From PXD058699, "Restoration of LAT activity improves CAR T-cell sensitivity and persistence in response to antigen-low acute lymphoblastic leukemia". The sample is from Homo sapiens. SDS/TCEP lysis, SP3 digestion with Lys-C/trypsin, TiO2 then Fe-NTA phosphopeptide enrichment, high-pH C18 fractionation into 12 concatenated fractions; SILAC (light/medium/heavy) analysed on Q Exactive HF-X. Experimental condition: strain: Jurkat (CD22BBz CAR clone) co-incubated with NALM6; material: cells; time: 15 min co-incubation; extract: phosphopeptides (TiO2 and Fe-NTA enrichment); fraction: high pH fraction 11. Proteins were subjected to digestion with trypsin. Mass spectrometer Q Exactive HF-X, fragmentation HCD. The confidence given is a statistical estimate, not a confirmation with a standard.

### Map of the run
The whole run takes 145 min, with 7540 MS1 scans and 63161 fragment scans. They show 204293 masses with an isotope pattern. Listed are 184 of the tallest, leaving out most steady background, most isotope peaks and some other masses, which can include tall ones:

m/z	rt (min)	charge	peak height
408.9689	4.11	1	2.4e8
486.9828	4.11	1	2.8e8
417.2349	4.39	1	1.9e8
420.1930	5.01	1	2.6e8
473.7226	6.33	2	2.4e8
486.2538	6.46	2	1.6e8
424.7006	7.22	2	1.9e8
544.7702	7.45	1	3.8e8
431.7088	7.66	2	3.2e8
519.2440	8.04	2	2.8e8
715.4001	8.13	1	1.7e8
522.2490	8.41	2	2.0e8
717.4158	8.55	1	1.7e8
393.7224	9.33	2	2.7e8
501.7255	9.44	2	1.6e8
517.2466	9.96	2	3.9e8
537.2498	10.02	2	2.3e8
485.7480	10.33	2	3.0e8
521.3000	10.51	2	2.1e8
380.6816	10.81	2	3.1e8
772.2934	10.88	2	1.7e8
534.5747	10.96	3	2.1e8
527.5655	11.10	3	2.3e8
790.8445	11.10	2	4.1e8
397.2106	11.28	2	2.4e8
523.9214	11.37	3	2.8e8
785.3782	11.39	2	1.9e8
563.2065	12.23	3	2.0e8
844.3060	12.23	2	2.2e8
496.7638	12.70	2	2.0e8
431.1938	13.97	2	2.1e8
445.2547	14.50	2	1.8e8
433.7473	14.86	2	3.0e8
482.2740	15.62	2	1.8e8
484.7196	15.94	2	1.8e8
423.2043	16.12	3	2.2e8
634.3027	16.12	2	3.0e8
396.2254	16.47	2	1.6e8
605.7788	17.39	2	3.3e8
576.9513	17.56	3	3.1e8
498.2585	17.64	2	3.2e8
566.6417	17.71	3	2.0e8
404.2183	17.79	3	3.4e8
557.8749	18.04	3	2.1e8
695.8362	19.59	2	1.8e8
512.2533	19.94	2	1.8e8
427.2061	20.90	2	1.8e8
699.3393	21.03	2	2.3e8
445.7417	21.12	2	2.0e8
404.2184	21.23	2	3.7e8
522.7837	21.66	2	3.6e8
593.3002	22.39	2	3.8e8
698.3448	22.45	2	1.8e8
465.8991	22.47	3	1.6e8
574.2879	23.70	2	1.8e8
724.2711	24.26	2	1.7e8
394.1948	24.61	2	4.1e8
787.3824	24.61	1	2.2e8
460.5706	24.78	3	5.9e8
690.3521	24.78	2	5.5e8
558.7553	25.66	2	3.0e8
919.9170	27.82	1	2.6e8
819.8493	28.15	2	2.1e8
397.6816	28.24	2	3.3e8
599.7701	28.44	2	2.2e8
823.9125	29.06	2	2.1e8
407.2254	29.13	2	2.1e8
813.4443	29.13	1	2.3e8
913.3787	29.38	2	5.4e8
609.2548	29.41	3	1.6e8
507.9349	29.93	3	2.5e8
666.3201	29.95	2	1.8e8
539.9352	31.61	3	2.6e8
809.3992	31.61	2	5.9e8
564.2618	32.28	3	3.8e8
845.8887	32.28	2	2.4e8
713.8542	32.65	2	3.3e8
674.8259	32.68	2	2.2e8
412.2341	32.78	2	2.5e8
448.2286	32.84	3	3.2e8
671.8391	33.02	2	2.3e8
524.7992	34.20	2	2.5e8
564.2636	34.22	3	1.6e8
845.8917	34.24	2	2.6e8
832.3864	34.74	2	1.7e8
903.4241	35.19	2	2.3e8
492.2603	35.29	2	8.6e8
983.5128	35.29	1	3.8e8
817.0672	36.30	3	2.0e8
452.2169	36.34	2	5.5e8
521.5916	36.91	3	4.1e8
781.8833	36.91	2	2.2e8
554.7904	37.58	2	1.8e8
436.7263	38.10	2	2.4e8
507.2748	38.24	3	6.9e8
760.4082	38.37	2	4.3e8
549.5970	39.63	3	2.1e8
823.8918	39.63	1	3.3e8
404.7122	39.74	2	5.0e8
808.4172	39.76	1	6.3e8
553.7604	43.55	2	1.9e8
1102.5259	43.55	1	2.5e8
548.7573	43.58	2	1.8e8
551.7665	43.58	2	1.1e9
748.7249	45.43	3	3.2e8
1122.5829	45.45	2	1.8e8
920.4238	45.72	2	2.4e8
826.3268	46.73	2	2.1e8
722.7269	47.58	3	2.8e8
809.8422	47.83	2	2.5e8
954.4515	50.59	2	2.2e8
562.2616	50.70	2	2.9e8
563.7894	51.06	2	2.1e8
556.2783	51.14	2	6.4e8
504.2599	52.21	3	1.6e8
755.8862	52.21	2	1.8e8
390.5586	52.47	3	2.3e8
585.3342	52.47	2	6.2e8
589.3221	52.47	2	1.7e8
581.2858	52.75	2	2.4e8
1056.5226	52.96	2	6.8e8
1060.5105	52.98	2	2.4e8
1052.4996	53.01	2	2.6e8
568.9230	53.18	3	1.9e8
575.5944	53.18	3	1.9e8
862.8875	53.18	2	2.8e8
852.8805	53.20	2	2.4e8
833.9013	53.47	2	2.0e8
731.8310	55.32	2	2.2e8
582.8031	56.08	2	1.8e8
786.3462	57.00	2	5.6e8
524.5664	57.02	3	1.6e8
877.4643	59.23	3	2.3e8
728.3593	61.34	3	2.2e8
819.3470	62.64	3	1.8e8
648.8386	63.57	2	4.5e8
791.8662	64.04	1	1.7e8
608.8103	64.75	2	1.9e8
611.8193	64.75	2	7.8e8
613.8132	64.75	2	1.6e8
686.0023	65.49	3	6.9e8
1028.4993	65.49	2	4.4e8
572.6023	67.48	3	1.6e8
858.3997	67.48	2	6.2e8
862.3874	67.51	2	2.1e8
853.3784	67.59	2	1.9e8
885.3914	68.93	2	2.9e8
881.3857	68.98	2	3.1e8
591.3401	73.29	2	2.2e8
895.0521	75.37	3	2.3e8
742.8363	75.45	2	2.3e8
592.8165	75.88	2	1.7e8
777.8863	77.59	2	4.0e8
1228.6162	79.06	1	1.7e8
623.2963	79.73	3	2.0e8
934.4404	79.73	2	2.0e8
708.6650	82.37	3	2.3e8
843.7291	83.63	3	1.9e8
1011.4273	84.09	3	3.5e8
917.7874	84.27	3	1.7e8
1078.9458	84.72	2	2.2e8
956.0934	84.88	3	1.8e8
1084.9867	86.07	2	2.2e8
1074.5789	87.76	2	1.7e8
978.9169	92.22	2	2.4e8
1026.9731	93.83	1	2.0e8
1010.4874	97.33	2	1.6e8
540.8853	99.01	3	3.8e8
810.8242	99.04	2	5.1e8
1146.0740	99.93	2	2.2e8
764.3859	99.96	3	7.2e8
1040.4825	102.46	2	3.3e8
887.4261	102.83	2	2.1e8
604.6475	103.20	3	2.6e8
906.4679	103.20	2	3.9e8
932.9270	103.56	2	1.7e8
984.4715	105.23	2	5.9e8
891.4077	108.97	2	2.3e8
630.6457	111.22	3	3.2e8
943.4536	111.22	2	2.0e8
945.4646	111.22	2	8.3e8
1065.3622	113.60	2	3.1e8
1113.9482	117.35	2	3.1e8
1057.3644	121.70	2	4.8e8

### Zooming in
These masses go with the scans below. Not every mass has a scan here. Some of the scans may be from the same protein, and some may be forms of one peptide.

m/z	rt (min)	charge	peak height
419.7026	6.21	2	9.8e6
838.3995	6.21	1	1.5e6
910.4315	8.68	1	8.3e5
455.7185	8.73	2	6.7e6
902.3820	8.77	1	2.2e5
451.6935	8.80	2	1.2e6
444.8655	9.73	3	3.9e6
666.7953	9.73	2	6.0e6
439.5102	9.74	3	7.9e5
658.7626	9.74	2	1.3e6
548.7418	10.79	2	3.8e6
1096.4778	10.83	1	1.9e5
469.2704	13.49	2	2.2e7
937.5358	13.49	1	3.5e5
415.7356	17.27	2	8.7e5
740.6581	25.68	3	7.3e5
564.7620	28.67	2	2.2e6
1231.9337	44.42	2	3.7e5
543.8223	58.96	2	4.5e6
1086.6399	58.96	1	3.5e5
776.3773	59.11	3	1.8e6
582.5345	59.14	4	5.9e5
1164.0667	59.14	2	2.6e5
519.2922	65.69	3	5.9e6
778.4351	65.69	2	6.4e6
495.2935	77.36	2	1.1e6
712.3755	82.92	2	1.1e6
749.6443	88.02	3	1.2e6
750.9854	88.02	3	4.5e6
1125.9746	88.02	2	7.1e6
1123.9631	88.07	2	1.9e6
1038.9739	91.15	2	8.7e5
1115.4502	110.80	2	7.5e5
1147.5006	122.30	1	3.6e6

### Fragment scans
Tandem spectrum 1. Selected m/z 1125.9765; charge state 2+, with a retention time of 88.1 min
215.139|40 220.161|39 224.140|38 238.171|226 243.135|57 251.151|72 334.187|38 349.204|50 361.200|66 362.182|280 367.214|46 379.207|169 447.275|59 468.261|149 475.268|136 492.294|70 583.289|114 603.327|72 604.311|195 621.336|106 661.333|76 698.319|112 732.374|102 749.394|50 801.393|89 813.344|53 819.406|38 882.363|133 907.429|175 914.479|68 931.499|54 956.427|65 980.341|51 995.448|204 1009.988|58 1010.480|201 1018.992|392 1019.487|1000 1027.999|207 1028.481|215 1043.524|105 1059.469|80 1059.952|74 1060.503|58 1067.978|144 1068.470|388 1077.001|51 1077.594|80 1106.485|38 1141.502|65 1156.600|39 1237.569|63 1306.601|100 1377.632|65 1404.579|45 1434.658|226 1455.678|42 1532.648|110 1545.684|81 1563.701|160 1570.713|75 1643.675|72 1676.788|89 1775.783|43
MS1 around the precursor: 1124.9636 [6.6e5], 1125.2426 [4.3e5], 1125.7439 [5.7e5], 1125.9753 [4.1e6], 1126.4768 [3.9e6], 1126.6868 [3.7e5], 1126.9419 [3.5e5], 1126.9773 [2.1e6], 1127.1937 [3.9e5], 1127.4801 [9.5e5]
Peak identities: 238.171 is y2 +SK(+4.03), 367.214 is y3 +E, 468.261 is y4 +T, 583.289 is y5 +D, 698.319 is y6 +D, 813.344 is y7 +D, 980.341 is y8 +S(+79.97), 379.207 is b3 +QLH, 492.294 is b4 +L, 621.336 is b5 +E, 749.394 is b7 +GA, 220.161 is y2-H2O, 349.204 is y3-H2O, 882.363 is y8-H3PO4, 995.448 is y9-H3PO4, 1237.569 is y11-H3PO4, 1404.579 is y12-H3PO4, 224.140 is b2-H2O, 361.200 is b3-H2O, 362.182 is b3-NH3, 475.268 is b4-NH3, 603.327 is b5-H2O, 604.311 is b5-NH3, 661.333 is b6-NH3, 732.374 is b7-NH3, 931.499 is b9-H3PO4, 1141.502 is b10-NH3
Candidates, best first:
  QLHLEGAS(+79.97)LELS(+79.97)DDDTESK(+4.03) (0.99)
From: Myosin-10 (MYH10, P35580)

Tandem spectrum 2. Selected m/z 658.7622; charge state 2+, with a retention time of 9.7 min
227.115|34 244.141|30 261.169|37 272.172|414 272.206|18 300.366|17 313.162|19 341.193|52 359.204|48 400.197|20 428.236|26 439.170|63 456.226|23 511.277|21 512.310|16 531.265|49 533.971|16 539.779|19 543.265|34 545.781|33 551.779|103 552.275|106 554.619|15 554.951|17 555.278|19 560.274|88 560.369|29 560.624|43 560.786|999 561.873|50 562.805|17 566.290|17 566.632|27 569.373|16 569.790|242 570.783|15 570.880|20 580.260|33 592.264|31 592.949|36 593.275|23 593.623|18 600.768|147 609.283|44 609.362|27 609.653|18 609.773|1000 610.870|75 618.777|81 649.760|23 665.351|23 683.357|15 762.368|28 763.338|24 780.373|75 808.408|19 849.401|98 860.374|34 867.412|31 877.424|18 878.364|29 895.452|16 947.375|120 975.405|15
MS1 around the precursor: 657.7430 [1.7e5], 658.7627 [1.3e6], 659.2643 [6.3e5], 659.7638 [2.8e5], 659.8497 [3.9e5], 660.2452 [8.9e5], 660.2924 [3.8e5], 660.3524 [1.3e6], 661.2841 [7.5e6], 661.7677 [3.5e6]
Peak identities: 272.172 is y2 +PR, 439.170 is y3 +S(+79.97), 244.141 is b2 +SR, 763.338 is b6, 878.364 is b7 +D, 341.193 is y3-H3PO4, 456.226 is y4-H3PO4, 808.408 is y7-H3PO4, 975.405 is y8-H3PO4, 227.115 is b2-NH3, 313.162 is b3-H3PO4, 400.197 is b4-H3PO4, 665.351 is b6-H3PO4, 780.373 is b7-H3PO4, 947.375 is b8-H3PO4, 609.773 is prec-H3PO4²⁺, 649.760 is prec-H2O²⁺
Candidates, best first:
  SRS(+79.97)SHKDS(+79.97)PR (0.90)
From: U2 snRNP-associated SURP motif-containing protein (U2SURP, O15042)

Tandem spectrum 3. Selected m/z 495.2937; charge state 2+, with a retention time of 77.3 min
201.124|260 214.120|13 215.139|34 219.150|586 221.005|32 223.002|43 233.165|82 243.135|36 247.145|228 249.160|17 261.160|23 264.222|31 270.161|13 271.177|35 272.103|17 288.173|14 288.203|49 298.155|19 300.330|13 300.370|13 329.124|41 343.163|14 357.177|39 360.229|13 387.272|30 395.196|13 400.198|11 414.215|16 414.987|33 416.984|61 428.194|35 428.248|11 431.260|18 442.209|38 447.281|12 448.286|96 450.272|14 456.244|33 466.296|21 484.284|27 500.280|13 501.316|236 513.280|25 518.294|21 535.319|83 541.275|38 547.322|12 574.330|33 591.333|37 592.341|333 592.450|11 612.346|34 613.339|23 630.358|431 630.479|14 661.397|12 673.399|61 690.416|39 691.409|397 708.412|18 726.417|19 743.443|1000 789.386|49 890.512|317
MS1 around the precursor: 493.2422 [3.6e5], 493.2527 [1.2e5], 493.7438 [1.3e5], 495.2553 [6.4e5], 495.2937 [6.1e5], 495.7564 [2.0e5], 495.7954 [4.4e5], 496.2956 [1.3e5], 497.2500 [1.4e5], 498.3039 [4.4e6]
Peak identities: 288.203 is y2 +IR, 387.272 is y3 +V, 501.316 is y4 +N, 630.358 is y5 +E, 743.443 is y6 +L, 890.512 is y7 +F, 247.145 is b2 +VF, 360.229 is b3 +L, 271.177 is y2-NH3, 484.284 is y4-NH3, 612.346 is y5-H2O, 726.417 is y6-NH3, 219.150 is a2, 214.120 is internal-NV, 215.139 is internal-LE-CO, 233.165 is internal-FL-CO, 243.135 is internal-LE, 261.160 is internal-FL, 343.163 is internal-ENV, 357.177 is internal-LEN, 456.244 is internal-LENV
Candidates, best first:
  VFLENVIR (0.98)
From: Histone H4 (H4C1, P62805)

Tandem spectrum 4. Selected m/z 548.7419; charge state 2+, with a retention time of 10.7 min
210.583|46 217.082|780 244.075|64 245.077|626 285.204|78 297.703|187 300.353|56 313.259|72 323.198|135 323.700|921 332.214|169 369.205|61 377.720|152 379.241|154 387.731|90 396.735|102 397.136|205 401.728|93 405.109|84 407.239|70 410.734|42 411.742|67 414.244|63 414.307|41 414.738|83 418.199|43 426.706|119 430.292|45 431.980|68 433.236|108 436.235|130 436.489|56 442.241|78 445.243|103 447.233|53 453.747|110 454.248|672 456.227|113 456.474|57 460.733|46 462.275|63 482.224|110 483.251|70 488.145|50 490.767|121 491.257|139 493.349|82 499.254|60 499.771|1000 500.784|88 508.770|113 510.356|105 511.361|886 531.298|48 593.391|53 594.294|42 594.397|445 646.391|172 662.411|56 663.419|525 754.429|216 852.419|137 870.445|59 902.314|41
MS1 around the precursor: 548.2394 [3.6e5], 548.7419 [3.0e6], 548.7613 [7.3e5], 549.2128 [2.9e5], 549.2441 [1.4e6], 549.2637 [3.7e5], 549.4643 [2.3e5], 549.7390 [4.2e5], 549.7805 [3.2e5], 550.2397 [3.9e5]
Peak identities: 313.259 is y2 +R(+6.02)K(+4.03), 414.307 is y3 +T, 511.361 is y4 +P, 426.706 is y6²⁺ +C(+57.02)T(+79.97), 245.077 is b2 +DE, 405.109 is b3 +C(+57.02), 493.349 is y4-H2O, 594.397 is y5-H3PO4, 297.703 is y5-H3PO4²⁺, 754.429 is y6-H3PO4, 377.720 is y6-H3PO4²⁺, 418.199 is y6-NH3²⁺, 442.241 is y7-H3PO4²⁺, 482.224 is y7-H2O²⁺, 488.145 is b4-H3PO4, 217.082 is a2
Candidates, best first:
  DEC(+57.02)T(+79.97)PTR(+6.02)K(+4.03) (0.99)
From: U2 snRNP-associated SURP motif-containing protein (U2SURP, O15042)

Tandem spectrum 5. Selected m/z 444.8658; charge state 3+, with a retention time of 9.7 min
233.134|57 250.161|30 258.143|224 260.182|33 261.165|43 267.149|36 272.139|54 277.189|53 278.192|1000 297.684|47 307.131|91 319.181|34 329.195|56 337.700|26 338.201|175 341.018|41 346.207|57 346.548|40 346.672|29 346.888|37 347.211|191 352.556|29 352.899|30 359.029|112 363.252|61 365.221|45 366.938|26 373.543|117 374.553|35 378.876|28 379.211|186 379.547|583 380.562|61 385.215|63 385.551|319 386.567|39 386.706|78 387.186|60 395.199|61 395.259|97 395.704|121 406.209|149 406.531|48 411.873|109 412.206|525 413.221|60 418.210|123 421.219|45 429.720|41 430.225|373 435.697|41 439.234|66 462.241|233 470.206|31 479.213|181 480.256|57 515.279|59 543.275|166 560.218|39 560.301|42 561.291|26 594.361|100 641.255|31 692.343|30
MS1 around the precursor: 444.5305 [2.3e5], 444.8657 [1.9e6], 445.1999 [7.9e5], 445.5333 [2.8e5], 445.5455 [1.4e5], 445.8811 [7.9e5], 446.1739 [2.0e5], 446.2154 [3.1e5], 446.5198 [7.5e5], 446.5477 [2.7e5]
Peak identities: 278.192 is y2 +PR(+6.02), 560.218 is y4 +DS(+79.97), 692.343 is y5 +K(+4.03), 346.672 is y5²⁺, 250.161 is b2 +SR(+6.02), 641.255 is b5 +S(+79.97)SH, 387.186 is b6²⁺ +K(+4.03), 260.182 is y2-H2O, 261.165 is y2-NH3, 347.211 is y3-H3PO4, 462.241 is y4-H3PO4, 594.361 is y5-H3PO4, 297.684 is y5-H3PO4²⁺, 233.134 is b2-NH3, 319.181 is b3-H3PO4, 406.209 is b4-H3PO4, 543.275 is b5-H3PO4, 272.139 is b5-H3PO4²⁺, 338.201 is b6-H3PO4²⁺, 435.697 is b7-H2O²⁺, 479.213 is b8-H3PO4²⁺, 412.206 is prec-H3PO4³⁺, 385.215 is internal-HK(+4.03)D
Candidates, best first:
  SR(+6.02)S(+79.97)SHK(+4.03)DS(+79.97)PR(+6.02) (0.60)
  SR(+6.02)SS(+79.97)HK(+4.03)DS(+79.97)PR(+6.02) (0.35)
From: U2 snRNP-associated SURP motif-containing protein (U2SURP, O15042)

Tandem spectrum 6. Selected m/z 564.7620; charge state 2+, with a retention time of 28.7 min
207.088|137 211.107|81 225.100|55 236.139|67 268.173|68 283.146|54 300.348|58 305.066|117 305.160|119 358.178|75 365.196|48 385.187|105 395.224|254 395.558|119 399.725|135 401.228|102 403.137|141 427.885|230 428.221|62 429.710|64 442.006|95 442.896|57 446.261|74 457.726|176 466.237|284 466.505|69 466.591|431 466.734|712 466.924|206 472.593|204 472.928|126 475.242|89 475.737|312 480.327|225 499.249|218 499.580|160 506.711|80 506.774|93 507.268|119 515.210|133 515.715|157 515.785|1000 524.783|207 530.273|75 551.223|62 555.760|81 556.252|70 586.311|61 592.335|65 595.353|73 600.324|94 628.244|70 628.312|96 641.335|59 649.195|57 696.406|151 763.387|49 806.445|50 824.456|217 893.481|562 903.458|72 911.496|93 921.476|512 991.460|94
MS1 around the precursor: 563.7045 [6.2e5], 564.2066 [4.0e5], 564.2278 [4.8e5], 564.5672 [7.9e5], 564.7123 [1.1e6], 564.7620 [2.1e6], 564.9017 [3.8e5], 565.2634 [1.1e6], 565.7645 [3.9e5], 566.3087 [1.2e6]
Peak identities: 268.173 is y2 +SR(+6.02), 480.327 is y4 +LV, 595.353 is y5 +D, 696.406 is y6 +T, 824.456 is y7 +Q, 991.460 is y8 +S(+79.97), 305.066 is b2 +HS(+79.97), 649.195 is b5 +QTD, 806.445 is y7-H2O, 893.481 is y8-H3PO4, 207.088 is b2-H3PO4, 551.223 is b5-H3PO4, 763.387 is b7-H3PO4, 555.760 is prec-H2O²⁺, 556.252 is prec-NH3²⁺
Candidates, best first:
  HS(+79.97)QTDLVSR(+6.02) (0.99)
From: Tumor protein p53-inducible protein 11 (TP53I11, O14683)

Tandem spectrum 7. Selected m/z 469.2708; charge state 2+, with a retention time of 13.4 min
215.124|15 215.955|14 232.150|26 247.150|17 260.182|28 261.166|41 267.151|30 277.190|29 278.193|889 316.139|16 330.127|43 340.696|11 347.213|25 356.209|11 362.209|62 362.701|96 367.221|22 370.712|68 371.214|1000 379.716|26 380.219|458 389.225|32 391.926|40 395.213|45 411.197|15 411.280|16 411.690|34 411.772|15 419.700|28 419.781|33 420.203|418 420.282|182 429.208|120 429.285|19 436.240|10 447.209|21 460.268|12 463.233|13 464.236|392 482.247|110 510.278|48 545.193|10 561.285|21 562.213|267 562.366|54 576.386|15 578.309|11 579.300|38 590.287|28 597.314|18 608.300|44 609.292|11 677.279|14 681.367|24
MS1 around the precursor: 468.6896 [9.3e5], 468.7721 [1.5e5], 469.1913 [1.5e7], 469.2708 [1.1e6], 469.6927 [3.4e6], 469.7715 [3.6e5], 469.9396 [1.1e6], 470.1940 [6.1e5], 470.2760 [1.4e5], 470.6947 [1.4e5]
Peak identities: 278.193 is y2 +PR(+6.02), 260.182 is y2-H2O, 261.166 is y2-NH3, 347.213 is y3-H3PO4, 576.386 is y5-H3PO4, 247.150 is b2-NH3, 562.366 is b5-H3PO4, 420.282 is prec-H3PO4²⁺, 460.268 is prec-H2O²⁺
Candidates, best first:
  TR(+6.02)PK(+4.03)S(+79.97)PR(+6.02) (0.99)
From: U2 snRNP-associated SURP motif-containing protein (U2SURP, O15042)

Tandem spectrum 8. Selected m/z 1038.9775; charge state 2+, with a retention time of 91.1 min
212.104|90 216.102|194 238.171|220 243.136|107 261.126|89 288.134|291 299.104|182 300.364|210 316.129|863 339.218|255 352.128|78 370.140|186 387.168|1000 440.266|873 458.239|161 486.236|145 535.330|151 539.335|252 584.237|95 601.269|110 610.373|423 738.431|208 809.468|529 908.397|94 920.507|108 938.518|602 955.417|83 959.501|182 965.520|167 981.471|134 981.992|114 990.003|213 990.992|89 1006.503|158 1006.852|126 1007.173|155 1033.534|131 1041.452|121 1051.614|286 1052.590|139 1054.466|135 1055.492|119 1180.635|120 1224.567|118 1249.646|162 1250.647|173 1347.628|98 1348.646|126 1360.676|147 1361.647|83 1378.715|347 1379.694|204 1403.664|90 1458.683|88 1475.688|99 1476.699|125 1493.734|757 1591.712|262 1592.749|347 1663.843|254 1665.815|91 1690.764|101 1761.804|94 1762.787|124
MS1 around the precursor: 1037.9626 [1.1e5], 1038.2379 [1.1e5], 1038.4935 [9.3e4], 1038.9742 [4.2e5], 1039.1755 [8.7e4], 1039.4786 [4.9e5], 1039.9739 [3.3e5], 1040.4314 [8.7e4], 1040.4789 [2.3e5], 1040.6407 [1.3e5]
Peak identities: 238.171 is y2 +SK(+4.03), 339.218 is y3 +T, 440.266 is y4 +T, 539.335 is y5 +V, 610.373 is y6 +A, 738.431 is y7 +Q, 809.468 is y8 +A, 938.518 is y9 +E, 1051.614 is y10 +L, 1180.635 is y11 +E, 1347.628 is y12 +S(+79.97), 1476.699 is y13 +E, 1591.712 is y14 +D, 1690.764 is y15 +V, 1761.804 is y16 +A, 316.129 is b2 +WE, 387.168 is b3 +A, 486.236 is b4 +V, 601.269 is b5 +D, 920.507 is y9-H2O, 1249.646 is y12-H3PO4, 1378.715 is y13-H3PO4, 1458.683 is y13-H2O, 1493.734 is y14-H3PO4, 1663.843 is y16-H3PO4, 1041.452 is b9-H3PO4, 288.134 is a2, 458.239 is a4, 243.136 is internal-EL, 1250.647 is y12-H3PO4 13C
Candidates, best first:
  WEAVDES(+79.97)ELEAQAVTTSK(+4.03) (0.99)
From: U2 snRNP-associated SURP motif-containing protein (U2SURP, O15042)

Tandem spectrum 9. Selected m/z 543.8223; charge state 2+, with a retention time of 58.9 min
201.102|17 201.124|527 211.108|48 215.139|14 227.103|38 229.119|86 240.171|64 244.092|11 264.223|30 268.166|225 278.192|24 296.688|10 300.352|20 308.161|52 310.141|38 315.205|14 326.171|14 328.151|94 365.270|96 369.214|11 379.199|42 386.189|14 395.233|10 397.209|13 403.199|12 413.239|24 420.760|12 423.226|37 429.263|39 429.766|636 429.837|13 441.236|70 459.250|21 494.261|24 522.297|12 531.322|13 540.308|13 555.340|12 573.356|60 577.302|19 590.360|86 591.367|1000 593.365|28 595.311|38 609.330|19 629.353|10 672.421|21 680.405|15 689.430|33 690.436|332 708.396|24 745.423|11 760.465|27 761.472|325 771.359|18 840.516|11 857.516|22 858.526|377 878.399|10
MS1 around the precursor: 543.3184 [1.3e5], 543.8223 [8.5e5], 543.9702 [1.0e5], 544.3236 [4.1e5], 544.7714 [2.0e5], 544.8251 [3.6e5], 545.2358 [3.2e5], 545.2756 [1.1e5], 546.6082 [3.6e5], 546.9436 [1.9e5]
Peak identities: 264.223 is y2 +LK(+4.03), 365.270 is y3 +T, 591.367 is y5 +PE, 690.436 is y6 +V, 761.472 is y7 +A, 858.526 is y8 +P, 429.766 is y8²⁺, 229.119 is b2 +EV, 326.171 is b3 +P, 397.209 is b4 +A, 573.356 is y5-H2O, 672.421 is y6-H2O, 840.516 is y8-H2O, 420.760 is y8-H2O²⁺, 211.108 is b2-H2O, 308.161 is b3-H2O, 379.199 is b4-H2O, 201.124 is a2, 369.214 is a4, 215.139 is internal-TL, 227.103 is internal-PE, 268.166 is internal-VPA, 310.141 is internal-PET-H2O, 328.151 is internal-PET, 441.236 is internal-PETL, 494.261 is internal-PAVPE, 595.311 is internal-PAVPET
Candidates, best first:
  EVPAVPETLK(+4.03) (0.99)
From: Large ribosomal subunit protein uL30 (RPL7, P18124)

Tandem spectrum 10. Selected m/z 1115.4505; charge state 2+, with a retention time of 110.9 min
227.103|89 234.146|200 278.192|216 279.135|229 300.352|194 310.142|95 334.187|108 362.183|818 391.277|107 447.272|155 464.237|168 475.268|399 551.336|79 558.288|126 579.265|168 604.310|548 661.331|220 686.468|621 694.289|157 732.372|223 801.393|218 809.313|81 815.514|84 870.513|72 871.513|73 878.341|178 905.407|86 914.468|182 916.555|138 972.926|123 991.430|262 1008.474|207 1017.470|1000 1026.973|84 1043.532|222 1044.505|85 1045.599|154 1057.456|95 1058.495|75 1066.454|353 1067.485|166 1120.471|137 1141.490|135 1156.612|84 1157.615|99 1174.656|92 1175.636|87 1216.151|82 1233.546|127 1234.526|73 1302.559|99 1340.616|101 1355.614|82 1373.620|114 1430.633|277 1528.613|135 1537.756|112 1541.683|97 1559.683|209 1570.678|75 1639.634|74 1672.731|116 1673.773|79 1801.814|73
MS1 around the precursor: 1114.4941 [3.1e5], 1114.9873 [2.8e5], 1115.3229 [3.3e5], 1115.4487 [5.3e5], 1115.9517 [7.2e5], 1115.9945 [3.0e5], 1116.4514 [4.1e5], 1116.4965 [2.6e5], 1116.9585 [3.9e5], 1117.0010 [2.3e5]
Peak identities: 234.146 is y2 +SK, 464.237 is y4 +TE, 579.265 is y5 +D, 694.289 is y6 +D, 809.313 is y7 +D, 362.183 is b3 +(-17.03)-QLH, 475.268 is b4 +L, 604.310 is b5 +E, 661.331 is b6 +G, 732.372 is b7 +A, 1141.490 is b10 +S(+79.97)LE, 878.341 is y8-H3PO4, 991.430 is y9-H3PO4, 1120.471 is y10-H3PO4, 1233.546 is y11-H3PO4, 1528.613 is y14-H3PO4, 801.393 is b8-H3PO4, 914.468 is b9-H3PO4, 1043.532 is b10-H3PO4, 1156.612 is b11-H3PO4, 334.187 is a3, 447.272 is a4, 1066.454 is prec-H3PO4²⁺, 1157.615 is b11-H3PO4 13C
Candidates, best first:
  (-17.03)-QLHLEGAS(+79.97)LELS(+79.97)DDDTESK (0.99)
From: Myosin-10 (MYH10, P35580)

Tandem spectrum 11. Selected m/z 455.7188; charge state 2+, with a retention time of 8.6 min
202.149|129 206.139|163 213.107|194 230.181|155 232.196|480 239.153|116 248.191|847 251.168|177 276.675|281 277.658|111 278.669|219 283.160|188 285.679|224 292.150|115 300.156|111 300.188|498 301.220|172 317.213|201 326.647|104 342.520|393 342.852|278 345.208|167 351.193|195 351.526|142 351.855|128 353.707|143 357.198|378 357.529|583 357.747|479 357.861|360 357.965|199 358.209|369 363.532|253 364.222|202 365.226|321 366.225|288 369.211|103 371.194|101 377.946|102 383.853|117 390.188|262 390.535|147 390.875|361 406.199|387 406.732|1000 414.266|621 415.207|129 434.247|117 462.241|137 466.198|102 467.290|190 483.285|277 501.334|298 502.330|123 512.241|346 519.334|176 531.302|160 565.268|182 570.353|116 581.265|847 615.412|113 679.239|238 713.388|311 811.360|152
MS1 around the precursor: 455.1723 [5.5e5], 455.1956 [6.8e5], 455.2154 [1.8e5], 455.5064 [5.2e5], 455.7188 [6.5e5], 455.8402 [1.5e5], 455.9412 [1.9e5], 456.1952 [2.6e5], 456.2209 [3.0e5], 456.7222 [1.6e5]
Peak identities: 248.191 is y2 +PK(+4.03), 512.241 is y4 +PS(+79.97), 679.239 is y5 +S(+79.97), 811.360 is y6 +K(+4.03), 232.196 is b2 +VK(+4.03), 230.181 is y2-H2O, 317.213 is y3-H3PO4, 414.266 is y4-H3PO4, 581.265 is y5-H3PO4, 713.388 is y6-H3PO4, 357.198 is y6-H3PO4²⁺, 301.220 is b3-H3PO4, 565.268 is b5-H3PO4, 371.194 is a3, 406.732 is prec-H3PO4²⁺
Candidates, best first:
  VK(+4.03)S(+79.97)PS(+79.97)PK(+4.03) (0.99)
From: U2 snRNP-associated SURP motif-containing protein (U2SURP, O15042)

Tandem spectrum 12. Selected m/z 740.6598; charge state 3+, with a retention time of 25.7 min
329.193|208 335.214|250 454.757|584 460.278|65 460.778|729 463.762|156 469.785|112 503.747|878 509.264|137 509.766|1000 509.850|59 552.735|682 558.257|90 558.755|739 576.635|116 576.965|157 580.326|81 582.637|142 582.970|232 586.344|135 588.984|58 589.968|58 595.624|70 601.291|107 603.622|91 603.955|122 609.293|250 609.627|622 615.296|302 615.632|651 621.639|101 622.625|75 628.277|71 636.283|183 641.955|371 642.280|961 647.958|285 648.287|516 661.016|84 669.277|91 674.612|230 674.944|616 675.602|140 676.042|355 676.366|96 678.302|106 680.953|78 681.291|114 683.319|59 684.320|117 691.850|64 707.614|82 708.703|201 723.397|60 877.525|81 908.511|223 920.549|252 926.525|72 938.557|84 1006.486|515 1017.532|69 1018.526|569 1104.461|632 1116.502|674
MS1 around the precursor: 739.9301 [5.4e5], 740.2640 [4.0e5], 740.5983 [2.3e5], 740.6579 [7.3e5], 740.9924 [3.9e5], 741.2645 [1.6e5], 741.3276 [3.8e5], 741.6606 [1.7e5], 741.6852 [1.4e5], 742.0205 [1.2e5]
Peak identities: none
Candidates, best first: unknown

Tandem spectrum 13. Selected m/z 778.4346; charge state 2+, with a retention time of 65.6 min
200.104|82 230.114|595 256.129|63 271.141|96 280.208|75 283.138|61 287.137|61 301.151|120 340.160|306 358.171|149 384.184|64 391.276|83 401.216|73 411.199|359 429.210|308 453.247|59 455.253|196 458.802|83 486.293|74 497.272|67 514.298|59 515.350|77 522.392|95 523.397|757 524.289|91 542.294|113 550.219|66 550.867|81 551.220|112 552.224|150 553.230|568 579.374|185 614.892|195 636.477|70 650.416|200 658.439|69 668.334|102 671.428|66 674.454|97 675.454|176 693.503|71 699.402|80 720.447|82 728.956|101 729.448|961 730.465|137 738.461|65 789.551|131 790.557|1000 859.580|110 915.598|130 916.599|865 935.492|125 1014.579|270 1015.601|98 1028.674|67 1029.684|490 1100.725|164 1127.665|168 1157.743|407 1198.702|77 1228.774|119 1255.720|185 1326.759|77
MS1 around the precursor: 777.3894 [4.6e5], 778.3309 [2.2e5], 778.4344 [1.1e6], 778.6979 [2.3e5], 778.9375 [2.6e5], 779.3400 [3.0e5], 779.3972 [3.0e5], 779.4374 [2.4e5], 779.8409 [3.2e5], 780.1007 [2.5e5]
Peak identities: 523.397 is y4, 636.477 is y5 +L, 693.503 is y6 +G, 790.557 is y7 +P, 1014.579 is y9 +GS(+79.97), 1127.665 is y10 +L, 1198.702 is y11 +A, 1255.720 is y12 +G, 1326.759 is y13 +A, 699.402 is y14²⁺ +A, 230.114 is b3 +SAA, 301.151 is b4 +A, 358.171 is b5 +G, 429.210 is b6 +A, 542.294 is b7 +L, 859.580 is y8-H3PO4, 916.599 is y9-H3PO4, 458.802 is y9-H3PO4²⁺, 1029.684 is y10-H3PO4, 515.350 is y10-H3PO4²⁺, 1100.725 is y11-H3PO4, 550.867 is y11-H3PO4²⁺, 1157.743 is y12-H3PO4, 579.374 is y12-H3PO4²⁺, 1228.774 is y13-H3PO4, 614.892 is y13-H3PO4²⁺, 650.416 is y14-H3PO4²⁺, 283.138 is b4-H2O, 340.160 is b5-H2O, 411.199 is b6-H2O, 524.289 is b7-H2O, 668.334 is b9-H3PO4, 935.492 is b12-H3PO4, 401.216 is a6, 514.298 is a7, 729.448 is prec-H3PO4²⁺, 200.104 is internal-AAG, 271.141 is internal-AAAG
Candidates, best first:
  SAAAGALGS(+79.97)PGLPLR(+6.02)K(+4.03) (0.99)
From: Liprin-alpha-3 (PPFIA3, O75145)

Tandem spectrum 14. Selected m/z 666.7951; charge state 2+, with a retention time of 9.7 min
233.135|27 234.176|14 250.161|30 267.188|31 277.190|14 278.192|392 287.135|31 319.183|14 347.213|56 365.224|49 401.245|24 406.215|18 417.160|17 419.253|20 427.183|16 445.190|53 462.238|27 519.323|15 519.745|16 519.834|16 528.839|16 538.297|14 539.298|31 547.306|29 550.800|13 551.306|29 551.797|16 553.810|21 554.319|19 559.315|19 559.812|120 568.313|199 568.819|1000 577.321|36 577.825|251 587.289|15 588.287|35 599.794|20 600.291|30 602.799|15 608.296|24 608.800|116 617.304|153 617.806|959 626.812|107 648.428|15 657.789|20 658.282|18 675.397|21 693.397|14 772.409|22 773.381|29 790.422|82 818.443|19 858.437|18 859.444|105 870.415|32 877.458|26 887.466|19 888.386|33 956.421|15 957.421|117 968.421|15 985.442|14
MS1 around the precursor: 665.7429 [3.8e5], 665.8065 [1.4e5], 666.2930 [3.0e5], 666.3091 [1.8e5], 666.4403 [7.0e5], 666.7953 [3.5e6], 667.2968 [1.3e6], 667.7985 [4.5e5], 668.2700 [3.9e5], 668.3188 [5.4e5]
Peak identities: 278.192 is y2 +PR(+6.02), 445.190 is y3 +S(+79.97), 250.161 is b2 +SR(+6.02), 417.160 is b3 +S(+79.97), 773.381 is b6 +SHK(+4.03), 888.386 is b7 +D, 347.213 is y3-H3PO4, 427.183 is y3-H2O, 462.238 is y4-H3PO4, 818.443 is y7-H3PO4, 985.442 is y8-H3PO4, 233.135 is b2-NH3, 319.183 is b3-H3PO4, 406.215 is b4-H3PO4, 675.397 is b6-H3PO4, 790.422 is b7-H3PO4, 957.421 is b8-H3PO4, 617.806 is prec-H3PO4²⁺, 657.789 is prec-H2O²⁺, 658.282 is prec-NH3²⁺
Candidates, best first:
  SR(+6.02)S(+79.97)SHK(+4.03)DS(+79.97)PR(+6.02) (0.95)
From: U2 snRNP-associated SURP motif-containing protein (U2SURP, O15042)

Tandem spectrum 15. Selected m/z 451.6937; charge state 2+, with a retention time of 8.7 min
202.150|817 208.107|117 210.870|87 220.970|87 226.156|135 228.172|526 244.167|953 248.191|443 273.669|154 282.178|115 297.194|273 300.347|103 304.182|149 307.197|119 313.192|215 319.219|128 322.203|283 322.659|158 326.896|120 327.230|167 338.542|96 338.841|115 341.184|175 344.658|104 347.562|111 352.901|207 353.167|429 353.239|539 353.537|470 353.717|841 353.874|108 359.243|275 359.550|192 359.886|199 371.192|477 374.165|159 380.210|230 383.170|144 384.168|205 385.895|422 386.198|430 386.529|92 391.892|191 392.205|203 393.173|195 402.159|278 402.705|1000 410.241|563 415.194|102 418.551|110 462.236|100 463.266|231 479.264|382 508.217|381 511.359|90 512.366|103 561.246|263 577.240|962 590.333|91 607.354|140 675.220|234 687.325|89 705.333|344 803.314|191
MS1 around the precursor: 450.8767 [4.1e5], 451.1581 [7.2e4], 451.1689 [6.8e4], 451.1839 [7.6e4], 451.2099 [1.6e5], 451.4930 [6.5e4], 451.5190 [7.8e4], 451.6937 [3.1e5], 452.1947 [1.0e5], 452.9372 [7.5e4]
Peak identities: 244.167 is y2 +PK, 508.217 is y4 +PS(+79.97), 675.220 is y5 +S(+79.97), 803.314 is y6 +K, 402.159 is y6²⁺, 228.172 is b2 +VK, 226.156 is y2-H2O, 313.192 is y3-H3PO4, 410.241 is y4-H3PO4, 577.240 is y5-H3PO4, 705.333 is y6-H3PO4, 353.167 is y6-H3PO4²⁺, 297.194 is b3-H3PO4, 561.246 is b5-H3PO4, 402.705 is prec-H3PO4²⁺
Candidates, best first:
  VKS(+79.97)PS(+79.97)PK (0.99)
From: U2 snRNP-associated SURP motif-containing protein (U2SURP, O15042)

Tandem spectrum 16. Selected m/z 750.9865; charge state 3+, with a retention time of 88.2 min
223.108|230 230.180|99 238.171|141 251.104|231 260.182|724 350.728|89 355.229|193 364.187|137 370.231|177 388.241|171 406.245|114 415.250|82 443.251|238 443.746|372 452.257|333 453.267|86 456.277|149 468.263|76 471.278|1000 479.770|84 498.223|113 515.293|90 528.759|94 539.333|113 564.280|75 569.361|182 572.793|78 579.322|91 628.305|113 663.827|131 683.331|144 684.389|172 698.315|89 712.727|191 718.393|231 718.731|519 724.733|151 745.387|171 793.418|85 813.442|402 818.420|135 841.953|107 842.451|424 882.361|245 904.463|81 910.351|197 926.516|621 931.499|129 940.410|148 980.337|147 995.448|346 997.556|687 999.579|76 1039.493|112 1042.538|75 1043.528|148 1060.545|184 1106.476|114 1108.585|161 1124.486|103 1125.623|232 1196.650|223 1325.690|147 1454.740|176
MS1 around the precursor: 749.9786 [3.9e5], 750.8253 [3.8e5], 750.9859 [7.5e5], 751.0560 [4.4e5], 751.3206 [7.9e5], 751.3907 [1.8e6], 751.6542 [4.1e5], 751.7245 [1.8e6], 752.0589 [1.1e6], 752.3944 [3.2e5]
The same neutral mass as scan 1, in a different charge state and at about the same time. Shared peaks include scan 1's y2, y4, y6 and y8.
Peak identities: 238.171 is y2 +SK(+4.03), 468.263 is y4 +TE, 698.315 is y6 +DD, 980.337 is y8 +S(+79.97)D, 882.361 is y8-H3PO4, 995.448 is y9-H3PO4, 498.223 is y9-H3PO4²⁺, 1124.486 is y10-H3PO4, 818.420 is b8-H3PO4, 931.499 is b9-H3PO4, 1060.545 is b10-H3PO4
Candidates, best first:
  QLHLEGAS(+79.97)LELS(+79.97)DDDTESK(+4.03) (0.90)
From: Myosin-10 (MYH10, P35580)

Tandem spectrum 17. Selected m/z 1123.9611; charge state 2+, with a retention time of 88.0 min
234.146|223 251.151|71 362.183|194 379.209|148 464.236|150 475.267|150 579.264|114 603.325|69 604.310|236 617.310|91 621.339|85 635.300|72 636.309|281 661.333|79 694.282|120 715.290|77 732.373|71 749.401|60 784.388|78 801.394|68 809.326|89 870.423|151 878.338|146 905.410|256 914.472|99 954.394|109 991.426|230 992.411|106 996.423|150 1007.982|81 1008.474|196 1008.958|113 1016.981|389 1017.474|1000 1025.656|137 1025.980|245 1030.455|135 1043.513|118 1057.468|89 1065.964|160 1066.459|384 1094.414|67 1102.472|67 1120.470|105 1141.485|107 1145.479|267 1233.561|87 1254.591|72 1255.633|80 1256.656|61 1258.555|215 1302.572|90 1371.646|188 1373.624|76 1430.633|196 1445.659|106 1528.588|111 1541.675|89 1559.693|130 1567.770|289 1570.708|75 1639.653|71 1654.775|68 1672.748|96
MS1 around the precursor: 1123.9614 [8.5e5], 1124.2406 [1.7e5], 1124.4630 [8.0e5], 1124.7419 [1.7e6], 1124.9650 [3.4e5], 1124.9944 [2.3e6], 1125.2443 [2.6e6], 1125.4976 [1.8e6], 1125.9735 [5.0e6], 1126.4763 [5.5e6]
Relative to scan 16, the neutral mass is about 4.03 Da lighter. Shifted by that mass: scan 16's y2 to 234.146, y4 to 464.236, y6 to 694.282.
Peak identities: 234.146 is y2 +SK, 464.236 is y4 +TE, 579.264 is y5 +D, 694.282 is y6 +D, 809.326 is y7 +D, 379.209 is b3 +QLH, 621.339 is b5 +LE, 749.401 is b7 +GA, 636.309 is b11²⁺, 878.338 is y8-H3PO4, 991.426 is y9-H3PO4, 1120.470 is y10-H3PO4, 1233.561 is y11-H3PO4, 1528.588 is y14-H3PO4, 954.394 is y17-H3PO4²⁺, 362.183 is b3-NH3, 475.267 is b4-NH3, 603.325 is b5-H2O, 604.310 is b5-NH3, 661.333 is b6-NH3, 732.373 is b7-NH3, 1141.485 is b10-NH3, 1254.591 is b11-NH3, 1570.708 is b14-H3PO4
Candidates, best first:
  QLHLEGAS(+79.97)LELS(+79.97)DDDTESK (0.99)
From: Myosin-10 (MYH10, P35580)

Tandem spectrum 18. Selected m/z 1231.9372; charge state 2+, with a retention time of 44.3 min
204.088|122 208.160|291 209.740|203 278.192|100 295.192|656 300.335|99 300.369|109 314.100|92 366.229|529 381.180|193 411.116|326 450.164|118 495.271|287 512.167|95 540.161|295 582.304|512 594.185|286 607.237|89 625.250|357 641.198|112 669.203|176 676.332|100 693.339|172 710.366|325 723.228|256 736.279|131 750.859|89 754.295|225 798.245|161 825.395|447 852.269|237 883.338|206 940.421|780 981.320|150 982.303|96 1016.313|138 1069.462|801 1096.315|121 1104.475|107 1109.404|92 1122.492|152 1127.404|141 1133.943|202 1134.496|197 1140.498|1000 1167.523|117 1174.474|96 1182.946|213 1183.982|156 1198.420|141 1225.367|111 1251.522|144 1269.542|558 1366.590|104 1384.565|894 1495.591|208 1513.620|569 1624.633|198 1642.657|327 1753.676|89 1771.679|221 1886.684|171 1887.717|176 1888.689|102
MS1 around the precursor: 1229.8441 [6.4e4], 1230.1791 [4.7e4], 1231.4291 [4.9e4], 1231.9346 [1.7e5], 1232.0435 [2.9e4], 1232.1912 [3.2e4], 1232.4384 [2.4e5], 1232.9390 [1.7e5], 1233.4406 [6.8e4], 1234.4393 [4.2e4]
Peak identities: 208.160 is y2 +GK(+4.03), 295.192 is y3 +S, 366.229 is y4 +A, 495.271 is y5 +E, 582.304 is y6 +S, 710.366 is y7 +Q, 825.395 is y8 +D, 940.421 is y9 +D, 1069.462 is y10 +E, 1140.498 is y11 +A, 1269.542 is y12 +E, 1384.565 is y13 +D, 1513.620 is y14 +E, 1642.657 is y15 +E, 1771.679 is y16 +E, 693.339 is y7-NH3, 1122.492 is y11-H2O, 1251.522 is y12-H2O, 1495.591 is y14-H2O, 1624.633 is y15-H2O, 1753.676 is y16-H2O, 594.185 is b5-H3PO4, 723.228 is b6-H3PO4, 852.269 is b7-H3PO4, 981.320 is b8-H3PO4, 1225.367 is b10-H3PO4, 1182.946 is prec-H3PO4²⁺
Candidates, best first:
  LS(+79.97)S(+79.97)EDEEEDEAEDDQSEASGK(+4.03) (0.90)
From: Neuroguidin (NGDN, Q8NEJ9)

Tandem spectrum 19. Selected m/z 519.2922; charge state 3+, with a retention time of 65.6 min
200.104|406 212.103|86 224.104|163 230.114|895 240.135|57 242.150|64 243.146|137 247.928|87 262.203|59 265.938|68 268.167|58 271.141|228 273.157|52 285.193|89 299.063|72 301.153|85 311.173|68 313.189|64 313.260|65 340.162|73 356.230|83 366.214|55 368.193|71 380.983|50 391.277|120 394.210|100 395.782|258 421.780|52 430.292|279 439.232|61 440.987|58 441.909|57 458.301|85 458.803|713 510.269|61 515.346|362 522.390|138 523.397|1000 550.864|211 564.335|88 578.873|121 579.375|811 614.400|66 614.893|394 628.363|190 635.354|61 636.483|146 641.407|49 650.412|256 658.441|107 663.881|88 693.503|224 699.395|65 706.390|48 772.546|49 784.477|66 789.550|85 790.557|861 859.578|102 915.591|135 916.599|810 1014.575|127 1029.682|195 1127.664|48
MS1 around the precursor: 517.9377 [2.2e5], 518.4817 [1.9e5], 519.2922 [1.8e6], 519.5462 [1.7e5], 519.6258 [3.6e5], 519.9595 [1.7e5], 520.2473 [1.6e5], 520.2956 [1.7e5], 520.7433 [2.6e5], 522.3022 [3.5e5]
Same neutral mass as scan 13, in a different charge state and at about the same time. Shared peaks include that scan's b4, y4, y5, y6, y7, y9, y10 and y14²⁺.
Peak identities: 313.260 is y2 +R(+6.02)K(+4.03), 523.397 is y4 +PL, 262.203 is y4²⁺, 636.483 is y5 +L, 693.503 is y6 +G, 790.557 is y7 +P, 395.782 is y7²⁺, 1014.575 is y9 +GS(+79.97), 1127.664 is y10 +L, 564.335 is y10²⁺, 628.363 is y12²⁺ +GA, 663.881 is y13²⁺ +A, 699.395 is y14²⁺ +A, 230.114 is b3 +SAA, 301.153 is b4 +A, 859.578 is y8-H3PO4, 430.292 is y8-H3PO4²⁺, 916.599 is y9-H3PO4, 458.803 is y9-H3PO4²⁺, 1029.682 is y10-H3PO4, 515.346 is y10-H3PO4²⁺, 550.864 is y11-H3PO4²⁺, 579.375 is y12-H3PO4²⁺, 614.893 is y13-H3PO4²⁺, 650.412 is y14-H3PO4²⁺, 212.103 is b3-H2O, 340.162 is b5-H2O, 273.157 is a4, 200.104 is internal-AAG, 242.150 is internal-GAL, 268.167 is internal-PGL, 271.141 is internal-AAAG, 313.189 is internal-AGAL
Candidates, best first:
  SAAAGALGS(+79.97)PGLPLR(+6.02)K(+4.03) (0.99)
From: Liprin-alpha-3 (PPFIA3, O75145)

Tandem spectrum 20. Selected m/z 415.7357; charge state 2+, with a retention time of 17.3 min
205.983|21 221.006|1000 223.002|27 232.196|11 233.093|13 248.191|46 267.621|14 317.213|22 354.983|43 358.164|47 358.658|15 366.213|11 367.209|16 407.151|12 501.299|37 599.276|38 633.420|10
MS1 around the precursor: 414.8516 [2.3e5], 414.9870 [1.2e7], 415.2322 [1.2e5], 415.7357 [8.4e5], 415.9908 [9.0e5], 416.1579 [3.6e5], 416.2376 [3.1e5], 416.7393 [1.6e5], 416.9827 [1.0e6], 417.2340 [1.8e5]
Against scan 11, the neutral mass is about 79.97 Da lighter. Shared peaks include scan 11's b2 and y2. Shifted by that mass: scan 11's y5 to 599.276.
Peak identities: 248.191 is y2 +PK(+4.03), 599.276 is y5 +S(+79.97)PS, 232.196 is b2 +VK(+4.03), 317.213 is y3-H2O, 501.299 is y5-H3PO4, 633.420 is y6-H3PO4
Candidates, best first:
  VK(+4.03)S(+79.97)PSPK(+4.03) (0.70)
  VK(+4.03)SPS(+79.97)PK(+4.03) (0.20)
From: U2 snRNP-associated SURP motif-containing protein (U2SURP, O15042)

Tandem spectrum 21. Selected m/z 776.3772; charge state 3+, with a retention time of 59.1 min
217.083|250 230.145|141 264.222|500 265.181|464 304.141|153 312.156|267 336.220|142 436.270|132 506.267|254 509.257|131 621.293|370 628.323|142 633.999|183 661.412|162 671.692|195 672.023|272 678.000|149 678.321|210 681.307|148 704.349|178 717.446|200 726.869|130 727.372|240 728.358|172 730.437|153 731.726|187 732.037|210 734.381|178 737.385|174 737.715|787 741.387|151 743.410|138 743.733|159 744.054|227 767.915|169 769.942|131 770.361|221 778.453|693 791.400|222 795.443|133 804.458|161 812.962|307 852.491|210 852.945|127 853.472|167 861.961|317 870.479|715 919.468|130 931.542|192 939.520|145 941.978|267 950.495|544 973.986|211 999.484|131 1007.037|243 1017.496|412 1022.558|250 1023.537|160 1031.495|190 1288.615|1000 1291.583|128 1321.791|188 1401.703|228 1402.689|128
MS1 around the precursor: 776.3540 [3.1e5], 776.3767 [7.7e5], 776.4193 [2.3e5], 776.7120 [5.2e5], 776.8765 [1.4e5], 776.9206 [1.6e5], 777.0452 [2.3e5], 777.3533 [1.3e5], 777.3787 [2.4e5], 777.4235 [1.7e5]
Peak identities: 265.181 is y2 +NK(+4.03), 717.446 is y6, 1321.791 is y11, 778.453 is y13²⁺ +PH, 861.961 is y14²⁺ +S(+79.97), 919.468 is y15²⁺ +D, 999.484 is y16²⁺ +C(+57.02), 704.349 is y17³⁺ +L, 217.083 is b2 +ES, 769.942 is y13-NH3²⁺, 812.962 is y14-H3PO4²⁺, 852.945 is y14-H2O²⁺, 870.479 is y15-H3PO4²⁺, 950.495 is y16-H3PO4²⁺, 1007.037 is y17-H3PO4²⁺, 312.156 is b3-H2O
Candidates, best first:
  ESLC(+57.02)DS(+79.97)PHQNLSR(+6.02)PLLENK(+4.03) (0.90)
From: U2 snRNP-associated SURP motif-containing protein (U2SURP, O15042)

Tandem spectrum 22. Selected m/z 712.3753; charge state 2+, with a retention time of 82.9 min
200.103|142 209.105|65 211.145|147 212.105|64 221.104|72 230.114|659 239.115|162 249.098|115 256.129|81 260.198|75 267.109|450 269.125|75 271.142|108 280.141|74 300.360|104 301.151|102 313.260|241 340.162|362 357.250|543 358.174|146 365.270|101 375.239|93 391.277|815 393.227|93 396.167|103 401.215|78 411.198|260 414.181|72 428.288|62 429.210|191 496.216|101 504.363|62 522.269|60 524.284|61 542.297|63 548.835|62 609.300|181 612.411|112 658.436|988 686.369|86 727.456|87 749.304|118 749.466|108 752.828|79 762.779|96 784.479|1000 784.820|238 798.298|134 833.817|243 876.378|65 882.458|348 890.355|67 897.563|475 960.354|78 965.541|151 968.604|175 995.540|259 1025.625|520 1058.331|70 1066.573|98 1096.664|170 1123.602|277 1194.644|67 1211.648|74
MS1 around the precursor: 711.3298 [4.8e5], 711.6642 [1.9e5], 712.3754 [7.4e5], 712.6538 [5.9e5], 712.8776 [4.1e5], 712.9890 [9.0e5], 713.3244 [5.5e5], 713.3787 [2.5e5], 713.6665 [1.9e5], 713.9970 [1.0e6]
Against scan 13, the neutral mass is about 132.12 Da lighter. The peaks in common include scan 13's b3, b4, b5, b6 and b7. Shifted by that mass: scan 13's y4 to 391.277 (y3 here), y5 to 504.363 (y4 here), y7 to 658.436 (y6 here), y9 to 882.458 (y8 here), y10 to 995.540 (y9 here).
Peak identities: 391.277 is y3 +PLR(+6.02), 504.363 is y4 +L, 658.436 is y6 +PG, 882.458 is y8 +GS(+79.97), 995.540 is y9 +L, 1066.573 is y10 +A, 1123.602 is y11 +G, 1194.644 is y12 +A, 230.114 is b3 +SAA, 301.151 is b4 +A, 358.174 is b5 +G, 429.210 is b6 +A, 542.297 is b7 +L, 727.456 is y7-H3PO4, 784.479 is y8-H3PO4, 897.563 is y9-H3PO4, 968.604 is y10-H3PO4, 1025.625 is y11-H3PO4, 1096.664 is y12-H3PO4, 548.835 is y12-H3PO4²⁺, 212.105 is b3-H2O, 340.162 is b5-H2O, 411.198 is b6-H2O, 524.284 is b7-H2O, 401.215 is a6, 200.103 is internal-AAG, 211.145 is internal-LP, 271.142 is internal-AAAG
Candidates, best first:
  SAAAGALGS(+79.97)PGLPLR(+6.02) (0.99)
From: Liprin-alpha-3 (PPFIA3, O75145)

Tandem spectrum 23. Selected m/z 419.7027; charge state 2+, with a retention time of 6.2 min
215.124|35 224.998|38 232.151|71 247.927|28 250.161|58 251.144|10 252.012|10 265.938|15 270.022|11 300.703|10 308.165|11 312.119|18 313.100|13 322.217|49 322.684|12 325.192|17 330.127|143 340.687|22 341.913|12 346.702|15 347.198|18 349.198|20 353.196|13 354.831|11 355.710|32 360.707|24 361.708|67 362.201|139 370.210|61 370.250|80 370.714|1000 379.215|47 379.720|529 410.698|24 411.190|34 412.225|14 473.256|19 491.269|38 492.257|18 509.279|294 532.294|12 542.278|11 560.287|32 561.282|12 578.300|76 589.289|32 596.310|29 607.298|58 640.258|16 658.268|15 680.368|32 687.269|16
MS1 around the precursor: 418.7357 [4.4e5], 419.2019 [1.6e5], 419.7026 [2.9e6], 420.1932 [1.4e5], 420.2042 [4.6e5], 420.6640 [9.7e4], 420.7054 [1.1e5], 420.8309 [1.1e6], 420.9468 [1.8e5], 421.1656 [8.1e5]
Peak identities: 325.192 is y3 +GSR(+6.02), 412.225 is y4 +S, 509.279 is y5 +P, 330.127 is b2 +R(+6.02)S(+79.97), 658.268 is b6, 250.161 is y2-H2O, 251.144 is y2-NH3, 308.165 is y3-NH3, 491.269 is y5-H2O, 492.257 is y5-NH3, 578.300 is y6-H3PO4, 232.151 is b2-H3PO4, 312.119 is b2-H2O, 313.100 is b2-NH3, 473.256 is b5-H3PO4, 560.287 is b6-H3PO4, 640.258 is b6-H2O, 370.714 is prec-H3PO4²⁺, 410.698 is prec-H2O²⁺, 411.190 is prec-NH3²⁺
Candidates, best first:
  R(+6.02)S(+79.97)PSGSR(+6.02) (0.99)
From: U2 snRNP-associated SURP motif-containing protein (U2SURP, O15042) (or a close relative)

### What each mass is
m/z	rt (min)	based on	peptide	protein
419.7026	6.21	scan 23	R(+6.02)S(+79.97)PSGSR(+6.02)	U2SURP (or a close relative)
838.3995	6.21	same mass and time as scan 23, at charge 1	R(+6.02)S(+79.97)PSGSR(+6.02)	U2SURP (or a close relative)
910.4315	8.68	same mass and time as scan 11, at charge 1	VK(+4.03)S(+79.97)PS(+79.97)PK(+4.03)	U2SURP
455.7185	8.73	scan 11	VK(+4.03)S(+79.97)PS(+79.97)PK(+4.03)	U2SURP
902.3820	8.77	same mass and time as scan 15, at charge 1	VKS(+79.97)PS(+79.97)PK	U2SURP
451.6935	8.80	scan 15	VKS(+79.97)PS(+79.97)PK	U2SURP
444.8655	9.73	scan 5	SR(+6.02)S(+79.97)SHK(+4.03)DS(+79.97)PR(+6.02) (site uncertain)	U2SURP
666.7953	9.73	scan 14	SR(+6.02)S(+79.97)SHK(+4.03)DS(+79.97)PR(+6.02)	U2SURP
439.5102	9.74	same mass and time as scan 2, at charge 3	SRS(+79.97)SHKDS(+79.97)PR	U2SURP
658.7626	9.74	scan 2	SRS(+79.97)SHKDS(+79.97)PR	U2SURP
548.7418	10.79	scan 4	DEC(+57.02)T(+79.97)PTR(+6.02)K(+4.03)	U2SURP
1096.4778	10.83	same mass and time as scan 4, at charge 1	DEC(+57.02)T(+79.97)PTR(+6.02)K(+4.03)	U2SURP
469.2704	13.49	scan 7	TR(+6.02)PK(+4.03)S(+79.97)PR(+6.02)	U2SURP
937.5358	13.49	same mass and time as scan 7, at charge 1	TR(+6.02)PK(+4.03)S(+79.97)PR(+6.02)	U2SURP
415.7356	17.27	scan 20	VK(+4.03)S(+79.97)PSPK(+4.03) (site uncertain)	U2SURP
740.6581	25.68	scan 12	not assigned	-
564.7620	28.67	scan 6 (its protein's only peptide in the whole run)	HS(+79.97)QTDLVSR(+6.02)	TP53I11 (rests on one peptide)
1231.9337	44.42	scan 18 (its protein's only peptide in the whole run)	LS(+79.97)S(+79.97)EDEEEDEAEDDQSEASGK(+4.03)	NGDN (rests on one peptide)
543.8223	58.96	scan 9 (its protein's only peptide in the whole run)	EVPAVPETLK(+4.03)	RPL7 (rests on one peptide)
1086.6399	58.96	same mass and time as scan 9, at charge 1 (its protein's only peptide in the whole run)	EVPAVPETLK(+4.03)	RPL7 (rests on one peptide)
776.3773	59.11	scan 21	ESLC(+57.02)DS(+79.97)PHQNLSR(+6.02)PLLENK(+4.03)	U2SURP
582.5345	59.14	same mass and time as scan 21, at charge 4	ESLC(+57.02)DS(+79.97)PHQNLSR(+6.02)PLLENK(+4.03)	U2SURP
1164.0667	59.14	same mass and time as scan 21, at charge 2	ESLC(+57.02)DS(+79.97)PHQNLSR(+6.02)PLLENK(+4.03)	U2SURP
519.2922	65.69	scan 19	SAAAGALGS(+79.97)PGLPLR(+6.02)K(+4.03)	PPFIA3
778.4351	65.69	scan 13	SAAAGALGS(+79.97)PGLPLR(+6.02)K(+4.03)	PPFIA3
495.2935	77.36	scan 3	VFLENVIR	H4C1
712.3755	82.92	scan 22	SAAAGALGS(+79.97)PGLPLR(+6.02)	PPFIA3
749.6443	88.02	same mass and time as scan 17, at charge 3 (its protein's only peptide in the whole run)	QLHLEGAS(+79.97)LELS(+79.97)DDDTESK	MYH10 (rests on one peptide)
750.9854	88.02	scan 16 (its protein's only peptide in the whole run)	QLHLEGAS(+79.97)LELS(+79.97)DDDTESK(+4.03)	MYH10 (rests on one peptide)
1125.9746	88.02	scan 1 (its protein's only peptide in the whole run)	QLHLEGAS(+79.97)LELS(+79.97)DDDTESK(+4.03)	MYH10 (rests on one peptide)
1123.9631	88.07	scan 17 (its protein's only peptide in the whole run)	QLHLEGAS(+79.97)LELS(+79.97)DDDTESK	MYH10 (rests on one peptide)
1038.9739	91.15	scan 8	WEAVDES(+79.97)ELEAQAVTTSK(+4.03)	U2SURP
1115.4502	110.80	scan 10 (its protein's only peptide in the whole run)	(-17.03)-QLHLEGAS(+79.97)LELS(+79.97)DDDTESK	MYH10 (rests on one peptide)
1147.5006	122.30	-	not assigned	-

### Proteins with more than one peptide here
- Scans 2, 4, 5, 7, 8, 11, 14, 15, 20, 21 and 23: 7 peptides of U2 snRNP-associated SURP motif-containing protein (U2SURP, O15042). These scans cover residues 45-51, 62-80, 761-778, 916-923, 944-950, 967-976 and 984-990 of its 1029 residues. 1 of the peptides could also come from a close relative.
- Scans 13, 19 and 22: 2 peptides of Liprin-alpha-3 (PPFIA3, O75145). These scans cover residues 1156-1171 of its 1194 residues.